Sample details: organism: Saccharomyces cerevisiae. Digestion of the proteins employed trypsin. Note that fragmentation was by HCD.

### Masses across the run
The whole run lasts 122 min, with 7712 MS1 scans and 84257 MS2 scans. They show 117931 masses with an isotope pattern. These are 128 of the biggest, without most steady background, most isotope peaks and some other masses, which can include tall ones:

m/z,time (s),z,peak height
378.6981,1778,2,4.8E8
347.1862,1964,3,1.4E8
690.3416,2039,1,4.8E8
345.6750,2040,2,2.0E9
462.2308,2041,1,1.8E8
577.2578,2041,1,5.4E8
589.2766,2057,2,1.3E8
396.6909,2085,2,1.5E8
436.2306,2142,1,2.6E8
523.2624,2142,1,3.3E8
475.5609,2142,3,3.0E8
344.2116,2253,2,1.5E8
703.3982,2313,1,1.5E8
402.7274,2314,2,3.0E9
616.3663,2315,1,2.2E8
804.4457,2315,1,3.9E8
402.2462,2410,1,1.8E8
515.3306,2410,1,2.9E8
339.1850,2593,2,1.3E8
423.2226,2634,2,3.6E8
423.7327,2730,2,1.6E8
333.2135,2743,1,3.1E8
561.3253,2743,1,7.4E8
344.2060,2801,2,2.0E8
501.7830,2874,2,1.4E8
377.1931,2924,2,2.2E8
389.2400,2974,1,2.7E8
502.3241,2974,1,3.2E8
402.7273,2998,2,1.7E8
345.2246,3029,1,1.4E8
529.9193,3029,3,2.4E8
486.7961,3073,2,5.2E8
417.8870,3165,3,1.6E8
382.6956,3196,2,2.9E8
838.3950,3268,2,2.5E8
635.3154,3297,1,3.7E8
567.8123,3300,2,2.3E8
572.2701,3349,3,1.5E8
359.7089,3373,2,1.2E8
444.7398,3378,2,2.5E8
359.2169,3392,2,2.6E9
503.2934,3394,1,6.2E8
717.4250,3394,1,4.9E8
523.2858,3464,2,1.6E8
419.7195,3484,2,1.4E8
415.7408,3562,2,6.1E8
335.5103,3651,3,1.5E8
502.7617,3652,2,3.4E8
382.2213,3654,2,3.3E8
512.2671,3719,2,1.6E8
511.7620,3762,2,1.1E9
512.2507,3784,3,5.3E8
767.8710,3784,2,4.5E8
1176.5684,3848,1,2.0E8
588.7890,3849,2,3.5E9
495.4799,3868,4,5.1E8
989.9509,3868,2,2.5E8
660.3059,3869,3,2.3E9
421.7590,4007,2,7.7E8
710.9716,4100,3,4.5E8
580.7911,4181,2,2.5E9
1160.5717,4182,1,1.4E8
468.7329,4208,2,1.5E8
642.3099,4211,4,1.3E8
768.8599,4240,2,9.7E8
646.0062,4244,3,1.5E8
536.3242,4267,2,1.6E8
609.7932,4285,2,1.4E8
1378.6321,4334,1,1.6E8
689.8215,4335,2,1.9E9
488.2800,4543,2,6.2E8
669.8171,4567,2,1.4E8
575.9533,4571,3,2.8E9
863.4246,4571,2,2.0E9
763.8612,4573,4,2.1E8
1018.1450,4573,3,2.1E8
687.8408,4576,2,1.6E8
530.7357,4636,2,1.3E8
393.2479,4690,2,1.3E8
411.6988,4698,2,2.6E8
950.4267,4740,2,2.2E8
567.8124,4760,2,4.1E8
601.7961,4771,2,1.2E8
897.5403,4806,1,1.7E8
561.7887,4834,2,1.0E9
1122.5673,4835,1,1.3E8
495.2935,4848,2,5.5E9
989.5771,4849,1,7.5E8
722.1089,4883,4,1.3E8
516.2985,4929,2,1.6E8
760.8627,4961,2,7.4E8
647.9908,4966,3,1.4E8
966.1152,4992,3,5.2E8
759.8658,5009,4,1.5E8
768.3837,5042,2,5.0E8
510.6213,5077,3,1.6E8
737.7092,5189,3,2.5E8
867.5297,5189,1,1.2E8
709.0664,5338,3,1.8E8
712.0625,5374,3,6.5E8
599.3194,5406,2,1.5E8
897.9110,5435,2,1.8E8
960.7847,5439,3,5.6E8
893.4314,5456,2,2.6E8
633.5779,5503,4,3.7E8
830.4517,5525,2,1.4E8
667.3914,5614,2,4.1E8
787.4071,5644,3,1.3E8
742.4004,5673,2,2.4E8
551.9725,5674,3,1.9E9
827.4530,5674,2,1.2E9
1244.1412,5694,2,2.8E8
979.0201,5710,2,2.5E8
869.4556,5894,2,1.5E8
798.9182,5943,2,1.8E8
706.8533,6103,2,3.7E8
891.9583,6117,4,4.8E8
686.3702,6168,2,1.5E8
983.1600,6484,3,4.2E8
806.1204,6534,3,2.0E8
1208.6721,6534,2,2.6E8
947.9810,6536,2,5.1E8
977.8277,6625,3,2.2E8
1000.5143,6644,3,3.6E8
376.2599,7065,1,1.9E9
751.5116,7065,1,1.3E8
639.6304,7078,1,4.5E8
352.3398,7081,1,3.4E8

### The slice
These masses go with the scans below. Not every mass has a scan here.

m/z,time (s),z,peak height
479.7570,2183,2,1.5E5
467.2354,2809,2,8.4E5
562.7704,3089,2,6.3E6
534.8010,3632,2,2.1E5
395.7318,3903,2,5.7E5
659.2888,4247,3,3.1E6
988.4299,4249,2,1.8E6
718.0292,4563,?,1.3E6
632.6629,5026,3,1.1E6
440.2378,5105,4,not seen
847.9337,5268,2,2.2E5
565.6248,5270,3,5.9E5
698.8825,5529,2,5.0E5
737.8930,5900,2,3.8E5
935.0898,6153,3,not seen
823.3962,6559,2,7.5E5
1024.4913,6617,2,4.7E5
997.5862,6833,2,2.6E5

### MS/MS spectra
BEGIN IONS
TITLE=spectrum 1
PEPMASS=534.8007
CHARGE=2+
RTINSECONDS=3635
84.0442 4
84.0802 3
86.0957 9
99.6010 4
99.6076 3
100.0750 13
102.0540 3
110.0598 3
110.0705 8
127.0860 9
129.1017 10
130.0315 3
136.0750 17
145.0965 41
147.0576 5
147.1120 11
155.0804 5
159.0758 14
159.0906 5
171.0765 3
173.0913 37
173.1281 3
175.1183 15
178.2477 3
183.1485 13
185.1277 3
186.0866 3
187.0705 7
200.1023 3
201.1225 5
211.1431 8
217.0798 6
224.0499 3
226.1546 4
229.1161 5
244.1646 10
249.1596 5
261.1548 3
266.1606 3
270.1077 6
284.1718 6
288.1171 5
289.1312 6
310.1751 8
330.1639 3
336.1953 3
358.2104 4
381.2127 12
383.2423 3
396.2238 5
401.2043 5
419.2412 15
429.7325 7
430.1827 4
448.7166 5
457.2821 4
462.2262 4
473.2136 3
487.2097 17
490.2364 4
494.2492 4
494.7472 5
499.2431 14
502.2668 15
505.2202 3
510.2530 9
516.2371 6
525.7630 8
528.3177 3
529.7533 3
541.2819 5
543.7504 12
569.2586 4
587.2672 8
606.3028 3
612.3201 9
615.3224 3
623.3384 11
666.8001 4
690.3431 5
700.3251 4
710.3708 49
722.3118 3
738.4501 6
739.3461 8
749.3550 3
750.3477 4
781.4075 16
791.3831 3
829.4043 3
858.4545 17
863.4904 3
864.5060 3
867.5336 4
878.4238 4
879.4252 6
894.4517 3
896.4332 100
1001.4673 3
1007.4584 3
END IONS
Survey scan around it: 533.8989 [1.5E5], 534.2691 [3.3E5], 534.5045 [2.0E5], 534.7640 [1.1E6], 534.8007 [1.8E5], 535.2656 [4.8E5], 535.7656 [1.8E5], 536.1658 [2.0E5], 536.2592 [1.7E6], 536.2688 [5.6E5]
Interpreted peaks: 175.1183 y1 +R, 541.2819 y5, 612.3201 y6 +A, 858.4545 y8 +FV, 429.7325 y8++, 211.1431 b2 +PI, 358.2104 b3 +F, 457.2821 b4 +V, 528.3177 b5 +A, 183.1485 a2, 86.0957 immonium L/I, 110.0705 immonium H
Top hit: PIFVAHTAGR
Certainty: likely
Alternative assignments: n/a

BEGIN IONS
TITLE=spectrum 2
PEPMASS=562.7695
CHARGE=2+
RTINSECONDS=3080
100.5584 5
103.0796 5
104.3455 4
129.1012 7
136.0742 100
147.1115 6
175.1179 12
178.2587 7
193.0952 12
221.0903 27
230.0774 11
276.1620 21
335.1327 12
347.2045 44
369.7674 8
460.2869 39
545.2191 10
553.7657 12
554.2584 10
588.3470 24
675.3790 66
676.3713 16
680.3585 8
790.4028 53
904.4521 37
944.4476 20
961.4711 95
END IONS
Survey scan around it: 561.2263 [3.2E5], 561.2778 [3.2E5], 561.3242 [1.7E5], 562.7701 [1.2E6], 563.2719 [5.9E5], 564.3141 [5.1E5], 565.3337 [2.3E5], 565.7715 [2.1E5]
Interpreted peaks: 175.1179 y1 +R, 276.1620 y2 +T, 347.2045 y3 +A, 460.2869 y4 +L, 588.3470 y5 +Q, 675.3790 y6 +S, 790.4028 y7 +D, 904.4521 y8 +N, 961.4711 y9 +G, 221.0903 b2 +YG, 335.1327 b3 +N, 944.4476 y9-NH3, 193.0952 a2, 553.7657 parent-H2O++, 554.2584 parent-NH3++, 230.0774 internal ND, 136.0742 immonium Y
Top hit: YGNDSQLATR
Certainty: confident
Alternative assignments: n/a

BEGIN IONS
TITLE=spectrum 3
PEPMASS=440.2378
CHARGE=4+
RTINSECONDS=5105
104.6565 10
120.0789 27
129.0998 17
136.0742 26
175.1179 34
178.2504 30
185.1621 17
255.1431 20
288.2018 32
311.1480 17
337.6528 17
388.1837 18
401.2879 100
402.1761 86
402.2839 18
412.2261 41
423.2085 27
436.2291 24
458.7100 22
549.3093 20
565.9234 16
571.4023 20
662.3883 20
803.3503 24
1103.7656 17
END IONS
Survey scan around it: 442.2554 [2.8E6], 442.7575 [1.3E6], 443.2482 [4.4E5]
Interpreted peaks: 175.1179 y1 +R, 288.2018 y2 +L, 401.2879 y3 +I, 571.4023 y5 +GI, 337.6528 b6++, 803.3503 b7 +E, 402.1761 b7++, 458.7100 b8++ +L
Top hit: HGHDINELVGDGIILR
Certainty: probable
Alternative assignments: n/a

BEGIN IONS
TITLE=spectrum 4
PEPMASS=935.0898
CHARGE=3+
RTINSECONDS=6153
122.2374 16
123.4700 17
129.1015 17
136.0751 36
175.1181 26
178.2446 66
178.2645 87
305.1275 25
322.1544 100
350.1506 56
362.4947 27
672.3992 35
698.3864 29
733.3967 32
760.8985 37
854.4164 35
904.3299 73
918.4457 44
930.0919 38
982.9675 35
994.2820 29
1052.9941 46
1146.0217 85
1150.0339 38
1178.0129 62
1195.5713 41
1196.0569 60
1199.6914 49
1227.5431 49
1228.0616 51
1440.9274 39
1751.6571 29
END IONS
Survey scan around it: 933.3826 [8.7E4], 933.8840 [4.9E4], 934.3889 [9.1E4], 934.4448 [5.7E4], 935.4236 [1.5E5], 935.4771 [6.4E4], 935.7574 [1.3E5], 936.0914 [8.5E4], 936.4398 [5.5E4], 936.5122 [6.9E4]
Interpreted peaks: 175.1181 y1 +R, 672.3992 y6, 760.8985 y13++, 918.4457 y16++ +EGE, 982.9675 y17++ +E, 1178.0129 y21++, 1227.5431 y22++ +V, 350.1506 b2 +WY, 1146.0217 y21-CH4SO++, 322.1544 a2, 136.0751 immonium Y
Top hit: WYVGEGM(+15.99)EEGEFTEAREDLAALER
Certainty: probable
Alternative assignments: n/a

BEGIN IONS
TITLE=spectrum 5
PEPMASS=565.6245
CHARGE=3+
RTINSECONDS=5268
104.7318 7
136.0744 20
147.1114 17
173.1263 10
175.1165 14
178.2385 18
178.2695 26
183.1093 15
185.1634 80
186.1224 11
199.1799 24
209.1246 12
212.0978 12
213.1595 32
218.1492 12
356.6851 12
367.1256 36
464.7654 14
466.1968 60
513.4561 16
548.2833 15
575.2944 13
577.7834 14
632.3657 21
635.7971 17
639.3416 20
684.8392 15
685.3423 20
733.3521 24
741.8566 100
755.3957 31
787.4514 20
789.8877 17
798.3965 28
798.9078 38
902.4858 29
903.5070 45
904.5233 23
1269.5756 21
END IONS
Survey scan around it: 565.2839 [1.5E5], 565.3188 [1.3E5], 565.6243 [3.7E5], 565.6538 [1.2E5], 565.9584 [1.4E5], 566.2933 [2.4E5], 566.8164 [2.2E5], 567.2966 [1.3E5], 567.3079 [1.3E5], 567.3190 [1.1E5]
Interpreted peaks: 147.1114 y1 +K, 218.1492 y2 +A, 575.2944 y5 +EDL, 787.4514 y7 +LV, 902.4858 y8 +N(+0.98), 577.7834 y10++ +DH, 1269.5756 y11 +D, 684.8392 y12++ +V, 741.8566 y13++ +N, 798.3965 y14++ +L, 213.1595 b2 +VL, 733.3521 y13-NH3++, 789.8877 y14-NH3++, 185.1634 a2, 685.3423 y12++ M+1
Top hit: VLNVDDHN(+0.98)LVEDLAK
Certainty: confident
Alternative assignments: n/a

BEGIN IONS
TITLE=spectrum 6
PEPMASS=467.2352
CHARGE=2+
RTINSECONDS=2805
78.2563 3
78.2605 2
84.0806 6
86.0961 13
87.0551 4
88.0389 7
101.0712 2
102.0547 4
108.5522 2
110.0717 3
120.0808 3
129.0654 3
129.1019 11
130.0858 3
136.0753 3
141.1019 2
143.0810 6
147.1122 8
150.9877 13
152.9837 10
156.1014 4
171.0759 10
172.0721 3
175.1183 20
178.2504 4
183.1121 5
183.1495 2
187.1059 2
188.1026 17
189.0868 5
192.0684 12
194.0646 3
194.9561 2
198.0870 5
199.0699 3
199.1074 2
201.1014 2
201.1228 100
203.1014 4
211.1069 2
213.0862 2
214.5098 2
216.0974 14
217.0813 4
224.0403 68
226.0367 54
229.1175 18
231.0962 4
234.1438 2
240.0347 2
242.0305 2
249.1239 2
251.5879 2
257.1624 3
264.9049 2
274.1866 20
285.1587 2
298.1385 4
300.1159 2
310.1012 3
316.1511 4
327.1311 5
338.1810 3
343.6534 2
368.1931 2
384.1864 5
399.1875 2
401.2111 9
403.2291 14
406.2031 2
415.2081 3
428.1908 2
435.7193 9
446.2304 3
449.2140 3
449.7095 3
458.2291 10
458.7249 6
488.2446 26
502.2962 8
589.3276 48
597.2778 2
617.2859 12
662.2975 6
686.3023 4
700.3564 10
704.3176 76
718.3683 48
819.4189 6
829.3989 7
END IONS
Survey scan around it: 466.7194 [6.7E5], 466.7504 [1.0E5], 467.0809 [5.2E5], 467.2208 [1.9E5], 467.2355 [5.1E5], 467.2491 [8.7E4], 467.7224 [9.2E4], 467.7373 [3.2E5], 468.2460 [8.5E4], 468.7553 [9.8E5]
Interpreted peaks: 175.1183 y1 +R, 274.1866 y2 +V, 403.2291 y3 +E, 502.2962 y4 +V, 589.3276 y5 +S, 718.3683 y6 +E, 819.4189 y7 +T, 216.0974 b2 +NT, 257.1624 y2-NH3, 700.3564 y6-H2O, 401.2111 y7-H2O++, 198.0870 b2-H2O, 199.0699 b2-NH3, 327.1311 b3-H2O, 87.0551 a1, 188.1026 a2, 458.2291 parent-H2O++, 458.7249 parent-NH3++, 298.1385 internal ESV-H2O, 316.1511 internal ESV, 102.0547 immonium E
Top hit: NTESVEVR
Certainty: confident
Alternative assignments: n/a

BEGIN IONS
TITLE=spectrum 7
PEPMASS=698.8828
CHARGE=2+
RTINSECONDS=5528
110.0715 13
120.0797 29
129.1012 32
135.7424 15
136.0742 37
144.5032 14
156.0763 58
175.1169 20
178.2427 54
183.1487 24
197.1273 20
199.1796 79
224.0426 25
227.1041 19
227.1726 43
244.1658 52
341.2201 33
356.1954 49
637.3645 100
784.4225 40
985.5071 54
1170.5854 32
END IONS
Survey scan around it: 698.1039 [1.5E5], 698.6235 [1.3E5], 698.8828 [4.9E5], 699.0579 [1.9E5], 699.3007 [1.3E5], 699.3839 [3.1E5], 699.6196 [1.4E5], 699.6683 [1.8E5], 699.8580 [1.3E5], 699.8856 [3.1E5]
Interpreted peaks: 156.0763 y1 +H, 356.1954 y3 +TV, 637.3645 y6 +PAI, 784.4225 y7 +F, 985.5071 y9 +SN, 1170.5854 y11 +NA, 227.1726 b2 +LL, 341.2201 b3 +N, 199.1796 a2, 110.0715 immonium H, 120.0797 immonium F
Top hit: LLNASNFPAITVH
Certainty: confident
Alternative assignments: n/a

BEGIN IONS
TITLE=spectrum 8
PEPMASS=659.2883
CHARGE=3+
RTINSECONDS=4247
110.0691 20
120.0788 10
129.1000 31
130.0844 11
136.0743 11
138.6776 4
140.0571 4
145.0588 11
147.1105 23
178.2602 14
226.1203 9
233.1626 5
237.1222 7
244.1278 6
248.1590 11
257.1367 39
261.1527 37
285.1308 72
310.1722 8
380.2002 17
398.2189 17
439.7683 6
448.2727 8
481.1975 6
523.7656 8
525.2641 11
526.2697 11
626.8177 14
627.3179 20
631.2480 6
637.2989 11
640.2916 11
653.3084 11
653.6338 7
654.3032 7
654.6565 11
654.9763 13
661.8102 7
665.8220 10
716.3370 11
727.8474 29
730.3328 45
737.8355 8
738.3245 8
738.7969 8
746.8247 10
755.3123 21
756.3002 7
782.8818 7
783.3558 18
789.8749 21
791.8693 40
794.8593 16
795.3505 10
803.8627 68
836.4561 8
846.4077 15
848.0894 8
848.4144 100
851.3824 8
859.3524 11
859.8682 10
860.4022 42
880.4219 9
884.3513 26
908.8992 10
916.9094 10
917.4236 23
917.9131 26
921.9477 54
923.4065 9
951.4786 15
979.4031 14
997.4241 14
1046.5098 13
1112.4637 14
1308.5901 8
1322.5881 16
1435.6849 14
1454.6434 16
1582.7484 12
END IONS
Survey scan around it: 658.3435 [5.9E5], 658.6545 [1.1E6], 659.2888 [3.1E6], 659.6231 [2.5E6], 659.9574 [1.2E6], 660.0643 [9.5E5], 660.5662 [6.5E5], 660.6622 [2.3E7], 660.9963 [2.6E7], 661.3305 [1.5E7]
Interpreted peaks: 147.1105 y1 +K, 310.1722 y2 +Y, 525.2641 y4 +TN, 640.2916 y5 +D, 755.3123 y6 +D, 884.3513 y7 +E, 997.4241 y8 +I, 1112.4637 y9 +D, 737.8355 y12++ +FSK, 794.8593 y13++ +N, 145.0588 b2 +SG, 979.4031 b9, 129.1000 y1-H2O, 130.0844 y1-NH3, 631.2480 b6-H2O, 481.1975 b9-H2O++, 120.0788 immonium F, 136.0743 immonium Y
Top hit: SGNENFSKDIEDDTNYK
Certainty: probable
Alternative assignments: n/a

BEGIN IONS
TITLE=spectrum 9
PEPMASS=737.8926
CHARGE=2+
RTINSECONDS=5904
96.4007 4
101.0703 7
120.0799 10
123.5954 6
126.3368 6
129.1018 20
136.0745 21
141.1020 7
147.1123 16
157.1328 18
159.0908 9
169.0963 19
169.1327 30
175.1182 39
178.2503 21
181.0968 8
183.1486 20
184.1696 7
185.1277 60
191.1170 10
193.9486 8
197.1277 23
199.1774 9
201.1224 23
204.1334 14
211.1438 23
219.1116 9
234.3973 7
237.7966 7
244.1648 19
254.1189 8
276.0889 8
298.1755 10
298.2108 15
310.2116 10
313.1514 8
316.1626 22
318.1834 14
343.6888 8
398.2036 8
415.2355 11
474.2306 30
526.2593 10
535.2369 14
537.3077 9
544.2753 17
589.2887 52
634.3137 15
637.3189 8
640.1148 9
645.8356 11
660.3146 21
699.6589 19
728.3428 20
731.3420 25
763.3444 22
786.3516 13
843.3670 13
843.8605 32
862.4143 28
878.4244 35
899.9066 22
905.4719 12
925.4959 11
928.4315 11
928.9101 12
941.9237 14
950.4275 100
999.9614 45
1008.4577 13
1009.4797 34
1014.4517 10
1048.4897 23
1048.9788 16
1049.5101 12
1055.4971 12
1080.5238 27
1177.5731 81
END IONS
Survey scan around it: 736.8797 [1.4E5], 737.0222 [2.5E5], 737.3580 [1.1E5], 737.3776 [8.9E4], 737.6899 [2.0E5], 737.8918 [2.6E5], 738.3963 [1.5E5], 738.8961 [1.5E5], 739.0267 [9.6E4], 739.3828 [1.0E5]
Interpreted peaks: 147.1123 y1 +K, 204.1334 y2 +G, 535.2369 y5 +SED, 763.3444 y7 +EV, 862.4143 y8 +V, 1009.4797 y9 +F, 1080.5238 y10 +A, 1177.5731 y11 +P, 589.2887 y11++, 645.8356 y12++ +L, 185.1277 b2 +IA, 298.2108 b3 +L, 129.1018 y1-H2O, 637.3189 y12-NH3++, 157.1328 a2, 316.1626 internal PAF, 415.2355 internal PAFV, 544.2753 internal PAFVE, 120.0799 immonium F
Top hit: IALPAFVEVSEDGK
Certainty: confident
Alternative assignments: n/a

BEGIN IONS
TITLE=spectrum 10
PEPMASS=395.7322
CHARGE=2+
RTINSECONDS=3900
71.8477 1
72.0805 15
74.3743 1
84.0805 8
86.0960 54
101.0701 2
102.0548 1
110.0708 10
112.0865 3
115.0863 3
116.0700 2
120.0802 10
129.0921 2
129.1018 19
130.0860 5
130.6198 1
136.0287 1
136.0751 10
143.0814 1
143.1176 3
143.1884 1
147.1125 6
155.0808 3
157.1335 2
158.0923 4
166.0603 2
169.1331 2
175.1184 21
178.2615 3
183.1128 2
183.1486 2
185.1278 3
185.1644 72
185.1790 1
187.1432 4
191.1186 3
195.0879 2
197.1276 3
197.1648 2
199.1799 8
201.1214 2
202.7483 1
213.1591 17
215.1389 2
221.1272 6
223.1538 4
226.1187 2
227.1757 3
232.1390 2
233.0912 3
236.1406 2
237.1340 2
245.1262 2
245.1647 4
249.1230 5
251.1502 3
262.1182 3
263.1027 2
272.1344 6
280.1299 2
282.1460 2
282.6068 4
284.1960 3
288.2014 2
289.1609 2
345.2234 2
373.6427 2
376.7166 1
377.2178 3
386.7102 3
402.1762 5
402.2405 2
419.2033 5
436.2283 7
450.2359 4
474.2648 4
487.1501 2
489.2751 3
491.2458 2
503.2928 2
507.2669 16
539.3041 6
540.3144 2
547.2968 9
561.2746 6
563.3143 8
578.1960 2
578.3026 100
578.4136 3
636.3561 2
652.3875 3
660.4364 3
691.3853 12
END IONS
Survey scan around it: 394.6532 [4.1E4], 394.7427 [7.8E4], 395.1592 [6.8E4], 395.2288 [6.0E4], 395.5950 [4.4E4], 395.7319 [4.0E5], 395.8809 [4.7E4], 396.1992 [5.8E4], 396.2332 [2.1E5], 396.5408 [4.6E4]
Interpreted peaks: 175.1184 y1 +R, 289.1609 y2 +N, 436.2283 y3 +F, 507.2669 y4 +A, 578.3026 y5 +A, 691.3853 y6 +I, 213.1591 b2 +VI, 284.1960 b3 +A, 158.0923 y1-NH3, 272.1344 y2-NH3, 419.2033 y3-NH3, 561.2746 y5-NH3, 185.1644 a2, 115.0863 internal AA-CO, 143.0814 internal AA, 157.1335 internal IA-CO, 185.1278 internal IA, 262.1182 internal FN, 72.0805 immonium V, 86.0960 immonium L/I, 112.0865 immonium R-NH3, 120.0802 immonium F
Top hit: VIAAFNR
Certainty: confident
Alternative assignments: n/a

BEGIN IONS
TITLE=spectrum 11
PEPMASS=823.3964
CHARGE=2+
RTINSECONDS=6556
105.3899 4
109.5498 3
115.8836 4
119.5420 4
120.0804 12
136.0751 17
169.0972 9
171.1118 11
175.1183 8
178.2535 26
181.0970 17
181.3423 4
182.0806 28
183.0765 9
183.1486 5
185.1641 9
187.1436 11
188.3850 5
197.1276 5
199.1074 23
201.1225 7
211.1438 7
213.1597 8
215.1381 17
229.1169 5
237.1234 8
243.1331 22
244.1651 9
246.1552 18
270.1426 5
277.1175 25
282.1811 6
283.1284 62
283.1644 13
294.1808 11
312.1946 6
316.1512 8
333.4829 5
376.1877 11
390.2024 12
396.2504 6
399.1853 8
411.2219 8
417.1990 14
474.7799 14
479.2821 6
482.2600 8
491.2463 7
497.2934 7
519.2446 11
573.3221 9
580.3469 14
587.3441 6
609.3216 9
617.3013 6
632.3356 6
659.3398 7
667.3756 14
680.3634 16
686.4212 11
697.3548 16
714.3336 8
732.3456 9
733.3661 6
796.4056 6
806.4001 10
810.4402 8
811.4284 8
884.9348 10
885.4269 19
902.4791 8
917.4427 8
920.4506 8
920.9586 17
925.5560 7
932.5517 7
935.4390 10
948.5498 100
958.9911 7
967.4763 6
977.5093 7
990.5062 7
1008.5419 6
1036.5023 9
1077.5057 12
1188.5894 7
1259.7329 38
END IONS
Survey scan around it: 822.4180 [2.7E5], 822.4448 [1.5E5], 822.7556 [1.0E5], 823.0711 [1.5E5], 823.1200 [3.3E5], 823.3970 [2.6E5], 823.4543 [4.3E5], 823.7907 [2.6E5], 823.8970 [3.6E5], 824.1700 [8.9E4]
Interpreted peaks: 182.0806 y1 +Y, 283.1284 y2 +T, 243.1331 b2 +LE, 390.2024 b3 +F, 519.2446 b4 +E, 632.3356 b5 +L, 733.3661 b6 +T, 935.4390 b8 +DS, 215.1381 a2, 491.2463 a4, 316.1512 internal DSL, 417.1990 internal LTDS, 120.0804 immonium F, 136.0751 immonium Y
Top hit: LEFELTDSLSDITY
Certainty: confident
Alternative assignments: n/a

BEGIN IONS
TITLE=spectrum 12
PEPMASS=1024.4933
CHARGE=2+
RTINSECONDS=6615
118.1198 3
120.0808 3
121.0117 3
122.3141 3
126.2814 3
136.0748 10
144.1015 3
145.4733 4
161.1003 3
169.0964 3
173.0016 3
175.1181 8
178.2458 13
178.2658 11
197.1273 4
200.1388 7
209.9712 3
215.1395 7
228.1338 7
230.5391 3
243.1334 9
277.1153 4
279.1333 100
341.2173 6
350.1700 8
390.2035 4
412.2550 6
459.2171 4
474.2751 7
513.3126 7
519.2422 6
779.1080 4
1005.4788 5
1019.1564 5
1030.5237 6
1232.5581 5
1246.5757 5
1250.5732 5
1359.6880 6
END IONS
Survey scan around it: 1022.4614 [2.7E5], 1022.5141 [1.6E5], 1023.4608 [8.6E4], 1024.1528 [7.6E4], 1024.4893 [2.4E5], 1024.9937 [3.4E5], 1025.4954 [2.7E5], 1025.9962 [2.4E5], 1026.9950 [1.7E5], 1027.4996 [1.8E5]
Relative to scan 11, this peptide measures about 402.19 Da heavier. The peaks in common include that scan's b2, b3 and b4.
Interpreted peaks: 279.1333 y2 +PY, 350.1700 y3 +A, 243.1334 b2 +LE, 390.2035 b3 +F, 519.2422 b4 +E, 1250.5732 b11, 1232.5581 b11-H2O, 215.1395 a2, 169.0964 internal AP, 277.1153 internal EF, 120.0808 immonium F, 136.0748 immonium Y
Top hit: LEFELTDSLSDITYAAPY
Certainty: probable
Alternative assignments: n/a

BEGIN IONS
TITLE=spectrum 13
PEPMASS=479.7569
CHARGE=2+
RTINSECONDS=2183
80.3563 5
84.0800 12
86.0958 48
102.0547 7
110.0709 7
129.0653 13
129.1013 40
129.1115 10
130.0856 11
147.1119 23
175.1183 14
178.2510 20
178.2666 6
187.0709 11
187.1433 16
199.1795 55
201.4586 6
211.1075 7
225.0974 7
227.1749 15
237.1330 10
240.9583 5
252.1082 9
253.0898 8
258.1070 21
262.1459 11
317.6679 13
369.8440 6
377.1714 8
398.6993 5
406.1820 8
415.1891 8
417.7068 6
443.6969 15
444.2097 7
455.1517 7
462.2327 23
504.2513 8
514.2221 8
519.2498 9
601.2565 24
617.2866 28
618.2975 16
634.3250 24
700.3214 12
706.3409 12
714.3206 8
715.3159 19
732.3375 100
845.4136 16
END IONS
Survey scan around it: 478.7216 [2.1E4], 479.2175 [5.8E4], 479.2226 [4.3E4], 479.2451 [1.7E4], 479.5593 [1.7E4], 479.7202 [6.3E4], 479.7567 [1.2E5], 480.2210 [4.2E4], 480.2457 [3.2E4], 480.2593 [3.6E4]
Interpreted peaks: 175.1183 y1 +R, 504.2513 y4 +TNN, 618.2975 y5 +N, 732.3375 y6 +N, 845.4136 y7 +I, 227.1749 b2 +II, 714.3206 y6-H2O, 715.3159 y6-NH3, 199.1795 a2, 86.0958 immonium L/I, 129.1115 immonium R
Top hit: IINNTNNR
Certainty: confident
Alternative assignments: n/a

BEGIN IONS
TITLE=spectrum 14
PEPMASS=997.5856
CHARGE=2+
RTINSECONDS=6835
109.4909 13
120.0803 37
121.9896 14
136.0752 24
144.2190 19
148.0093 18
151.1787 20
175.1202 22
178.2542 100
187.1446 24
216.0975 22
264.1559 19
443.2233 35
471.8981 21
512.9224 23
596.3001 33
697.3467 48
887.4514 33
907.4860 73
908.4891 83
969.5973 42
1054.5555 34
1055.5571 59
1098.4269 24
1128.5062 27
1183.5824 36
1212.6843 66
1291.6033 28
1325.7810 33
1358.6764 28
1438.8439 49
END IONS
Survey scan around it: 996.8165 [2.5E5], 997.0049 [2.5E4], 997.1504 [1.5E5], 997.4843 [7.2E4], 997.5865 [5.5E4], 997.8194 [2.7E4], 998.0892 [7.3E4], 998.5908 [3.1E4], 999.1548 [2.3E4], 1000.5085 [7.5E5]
Interpreted peaks: 175.1202 y1 +R, 969.5973 y9, 1212.6843 y11 +QN(+0.98), 1325.7810 y12 +I, 1438.8439 y13 +L, 216.0975 b2 +NT, 443.2233 b4 +NL
Top hit: NTNLILIQN(+0.98)GLGVLELLR
Certainty: probable
Alternative assignments: n/a

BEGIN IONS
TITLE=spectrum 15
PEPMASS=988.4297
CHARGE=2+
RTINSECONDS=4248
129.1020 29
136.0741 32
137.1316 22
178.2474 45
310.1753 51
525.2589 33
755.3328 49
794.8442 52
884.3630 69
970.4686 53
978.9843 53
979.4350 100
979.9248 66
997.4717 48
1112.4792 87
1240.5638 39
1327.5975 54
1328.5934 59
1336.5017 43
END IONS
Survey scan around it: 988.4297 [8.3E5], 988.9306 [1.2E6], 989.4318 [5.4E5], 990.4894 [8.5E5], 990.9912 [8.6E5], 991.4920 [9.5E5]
The same neutral mass as scan 8, at another charge and at about the same time. Shared peaks include that scan's y2, y4, y7, y9 and y13++.
Interpreted peaks: 310.1753 y2 +YK, 525.2589 y4 +TN, 755.3328 y6 +DD, 884.3630 y7 +E, 1112.4792 y9 +DI, 1240.5638 y10 +K, 1327.5975 y11 +S, 794.8442 y13++ +NF, 129.1020 y1-H2O, 979.4350 parent-H2O++, 979.9248 parent-NH3++, 136.0741 immonium Y, 1328.5934 y11 M+1
Top hit: SGNENFSKDIEDDTNYK
Certainty: confident
Alternative assignments: n/a

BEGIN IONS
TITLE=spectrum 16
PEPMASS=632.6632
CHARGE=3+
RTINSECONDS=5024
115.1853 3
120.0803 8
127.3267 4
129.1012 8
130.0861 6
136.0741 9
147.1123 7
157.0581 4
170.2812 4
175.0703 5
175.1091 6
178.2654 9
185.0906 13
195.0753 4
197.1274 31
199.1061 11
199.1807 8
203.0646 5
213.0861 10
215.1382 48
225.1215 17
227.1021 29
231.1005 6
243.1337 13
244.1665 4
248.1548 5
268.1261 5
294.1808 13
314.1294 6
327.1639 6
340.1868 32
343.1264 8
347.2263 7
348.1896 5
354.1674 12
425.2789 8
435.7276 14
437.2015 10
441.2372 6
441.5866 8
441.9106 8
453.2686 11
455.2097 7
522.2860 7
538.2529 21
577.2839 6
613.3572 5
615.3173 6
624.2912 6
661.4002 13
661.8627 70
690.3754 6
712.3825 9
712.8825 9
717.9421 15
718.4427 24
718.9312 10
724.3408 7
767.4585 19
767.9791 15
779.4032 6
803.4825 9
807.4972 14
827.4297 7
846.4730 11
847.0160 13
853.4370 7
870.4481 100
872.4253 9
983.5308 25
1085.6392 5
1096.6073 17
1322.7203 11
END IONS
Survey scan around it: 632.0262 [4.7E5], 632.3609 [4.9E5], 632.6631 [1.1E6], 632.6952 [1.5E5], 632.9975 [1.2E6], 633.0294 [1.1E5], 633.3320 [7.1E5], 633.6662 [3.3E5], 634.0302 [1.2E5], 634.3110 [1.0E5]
Interpreted peaks: 147.1123 y1 +K, 294.1808 y2 +F, 197.1274 y3++ +V, 522.2860 y4 +E, 870.4481 y7 +PNH, 435.7276 y7++, 983.5308 y8 +L, 1096.6073 y9 +L, 1322.7203 y11 +PE, 661.8627 y11++, 712.3825 y12++ +T, 827.4297 y14++ +ET, 243.1337 b2 +EL, 129.1012 y1-H2O, 130.0861 y1-NH3, 225.1215 b2-H2O, 354.1674 b3-H2O, 455.2097 b4-H2O, 215.1382 a2, 199.1061 internal TP, 227.1021 internal PE, 340.1868 internal PEL, 441.2372 internal TPEL, 453.2686 internal PELL, 724.3408 internal PNHEVF, 120.0803 immonium F, 712.8825 y12++ M+1
Top hit: ELETTPELLPNHEVFK
Certainty: confident
Alternative assignments: n/a

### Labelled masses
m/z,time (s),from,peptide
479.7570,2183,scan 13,IINNTNNR
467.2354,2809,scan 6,NTESVEVR
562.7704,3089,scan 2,YGNDSQLATR
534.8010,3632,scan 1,PIFVAHTAGR (uncertain)
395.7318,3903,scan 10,VIAAFNR
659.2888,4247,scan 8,SGNENFSKDIEDDTNYK
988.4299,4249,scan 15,SGNENFSKDIEDDTNYK
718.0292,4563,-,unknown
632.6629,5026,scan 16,ELETTPELLPNHEVFK
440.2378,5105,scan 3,HGHDINELVGDGIILR
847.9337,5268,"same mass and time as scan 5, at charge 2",VLNVDDHN(+0.98)LVEDLAK
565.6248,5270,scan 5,VLNVDDHN(+0.98)LVEDLAK
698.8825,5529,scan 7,LLNASNFPAITVH
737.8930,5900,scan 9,IALPAFVEVSEDGK
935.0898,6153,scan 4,WYVGEGM(+15.99)EEGEFTEAREDLAALER
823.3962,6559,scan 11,LEFELTDSLSDITY
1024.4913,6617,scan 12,LEFELTDSLSDITYAAPY
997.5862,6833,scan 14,NTNLILIQN(+0.98)GLGVLELLR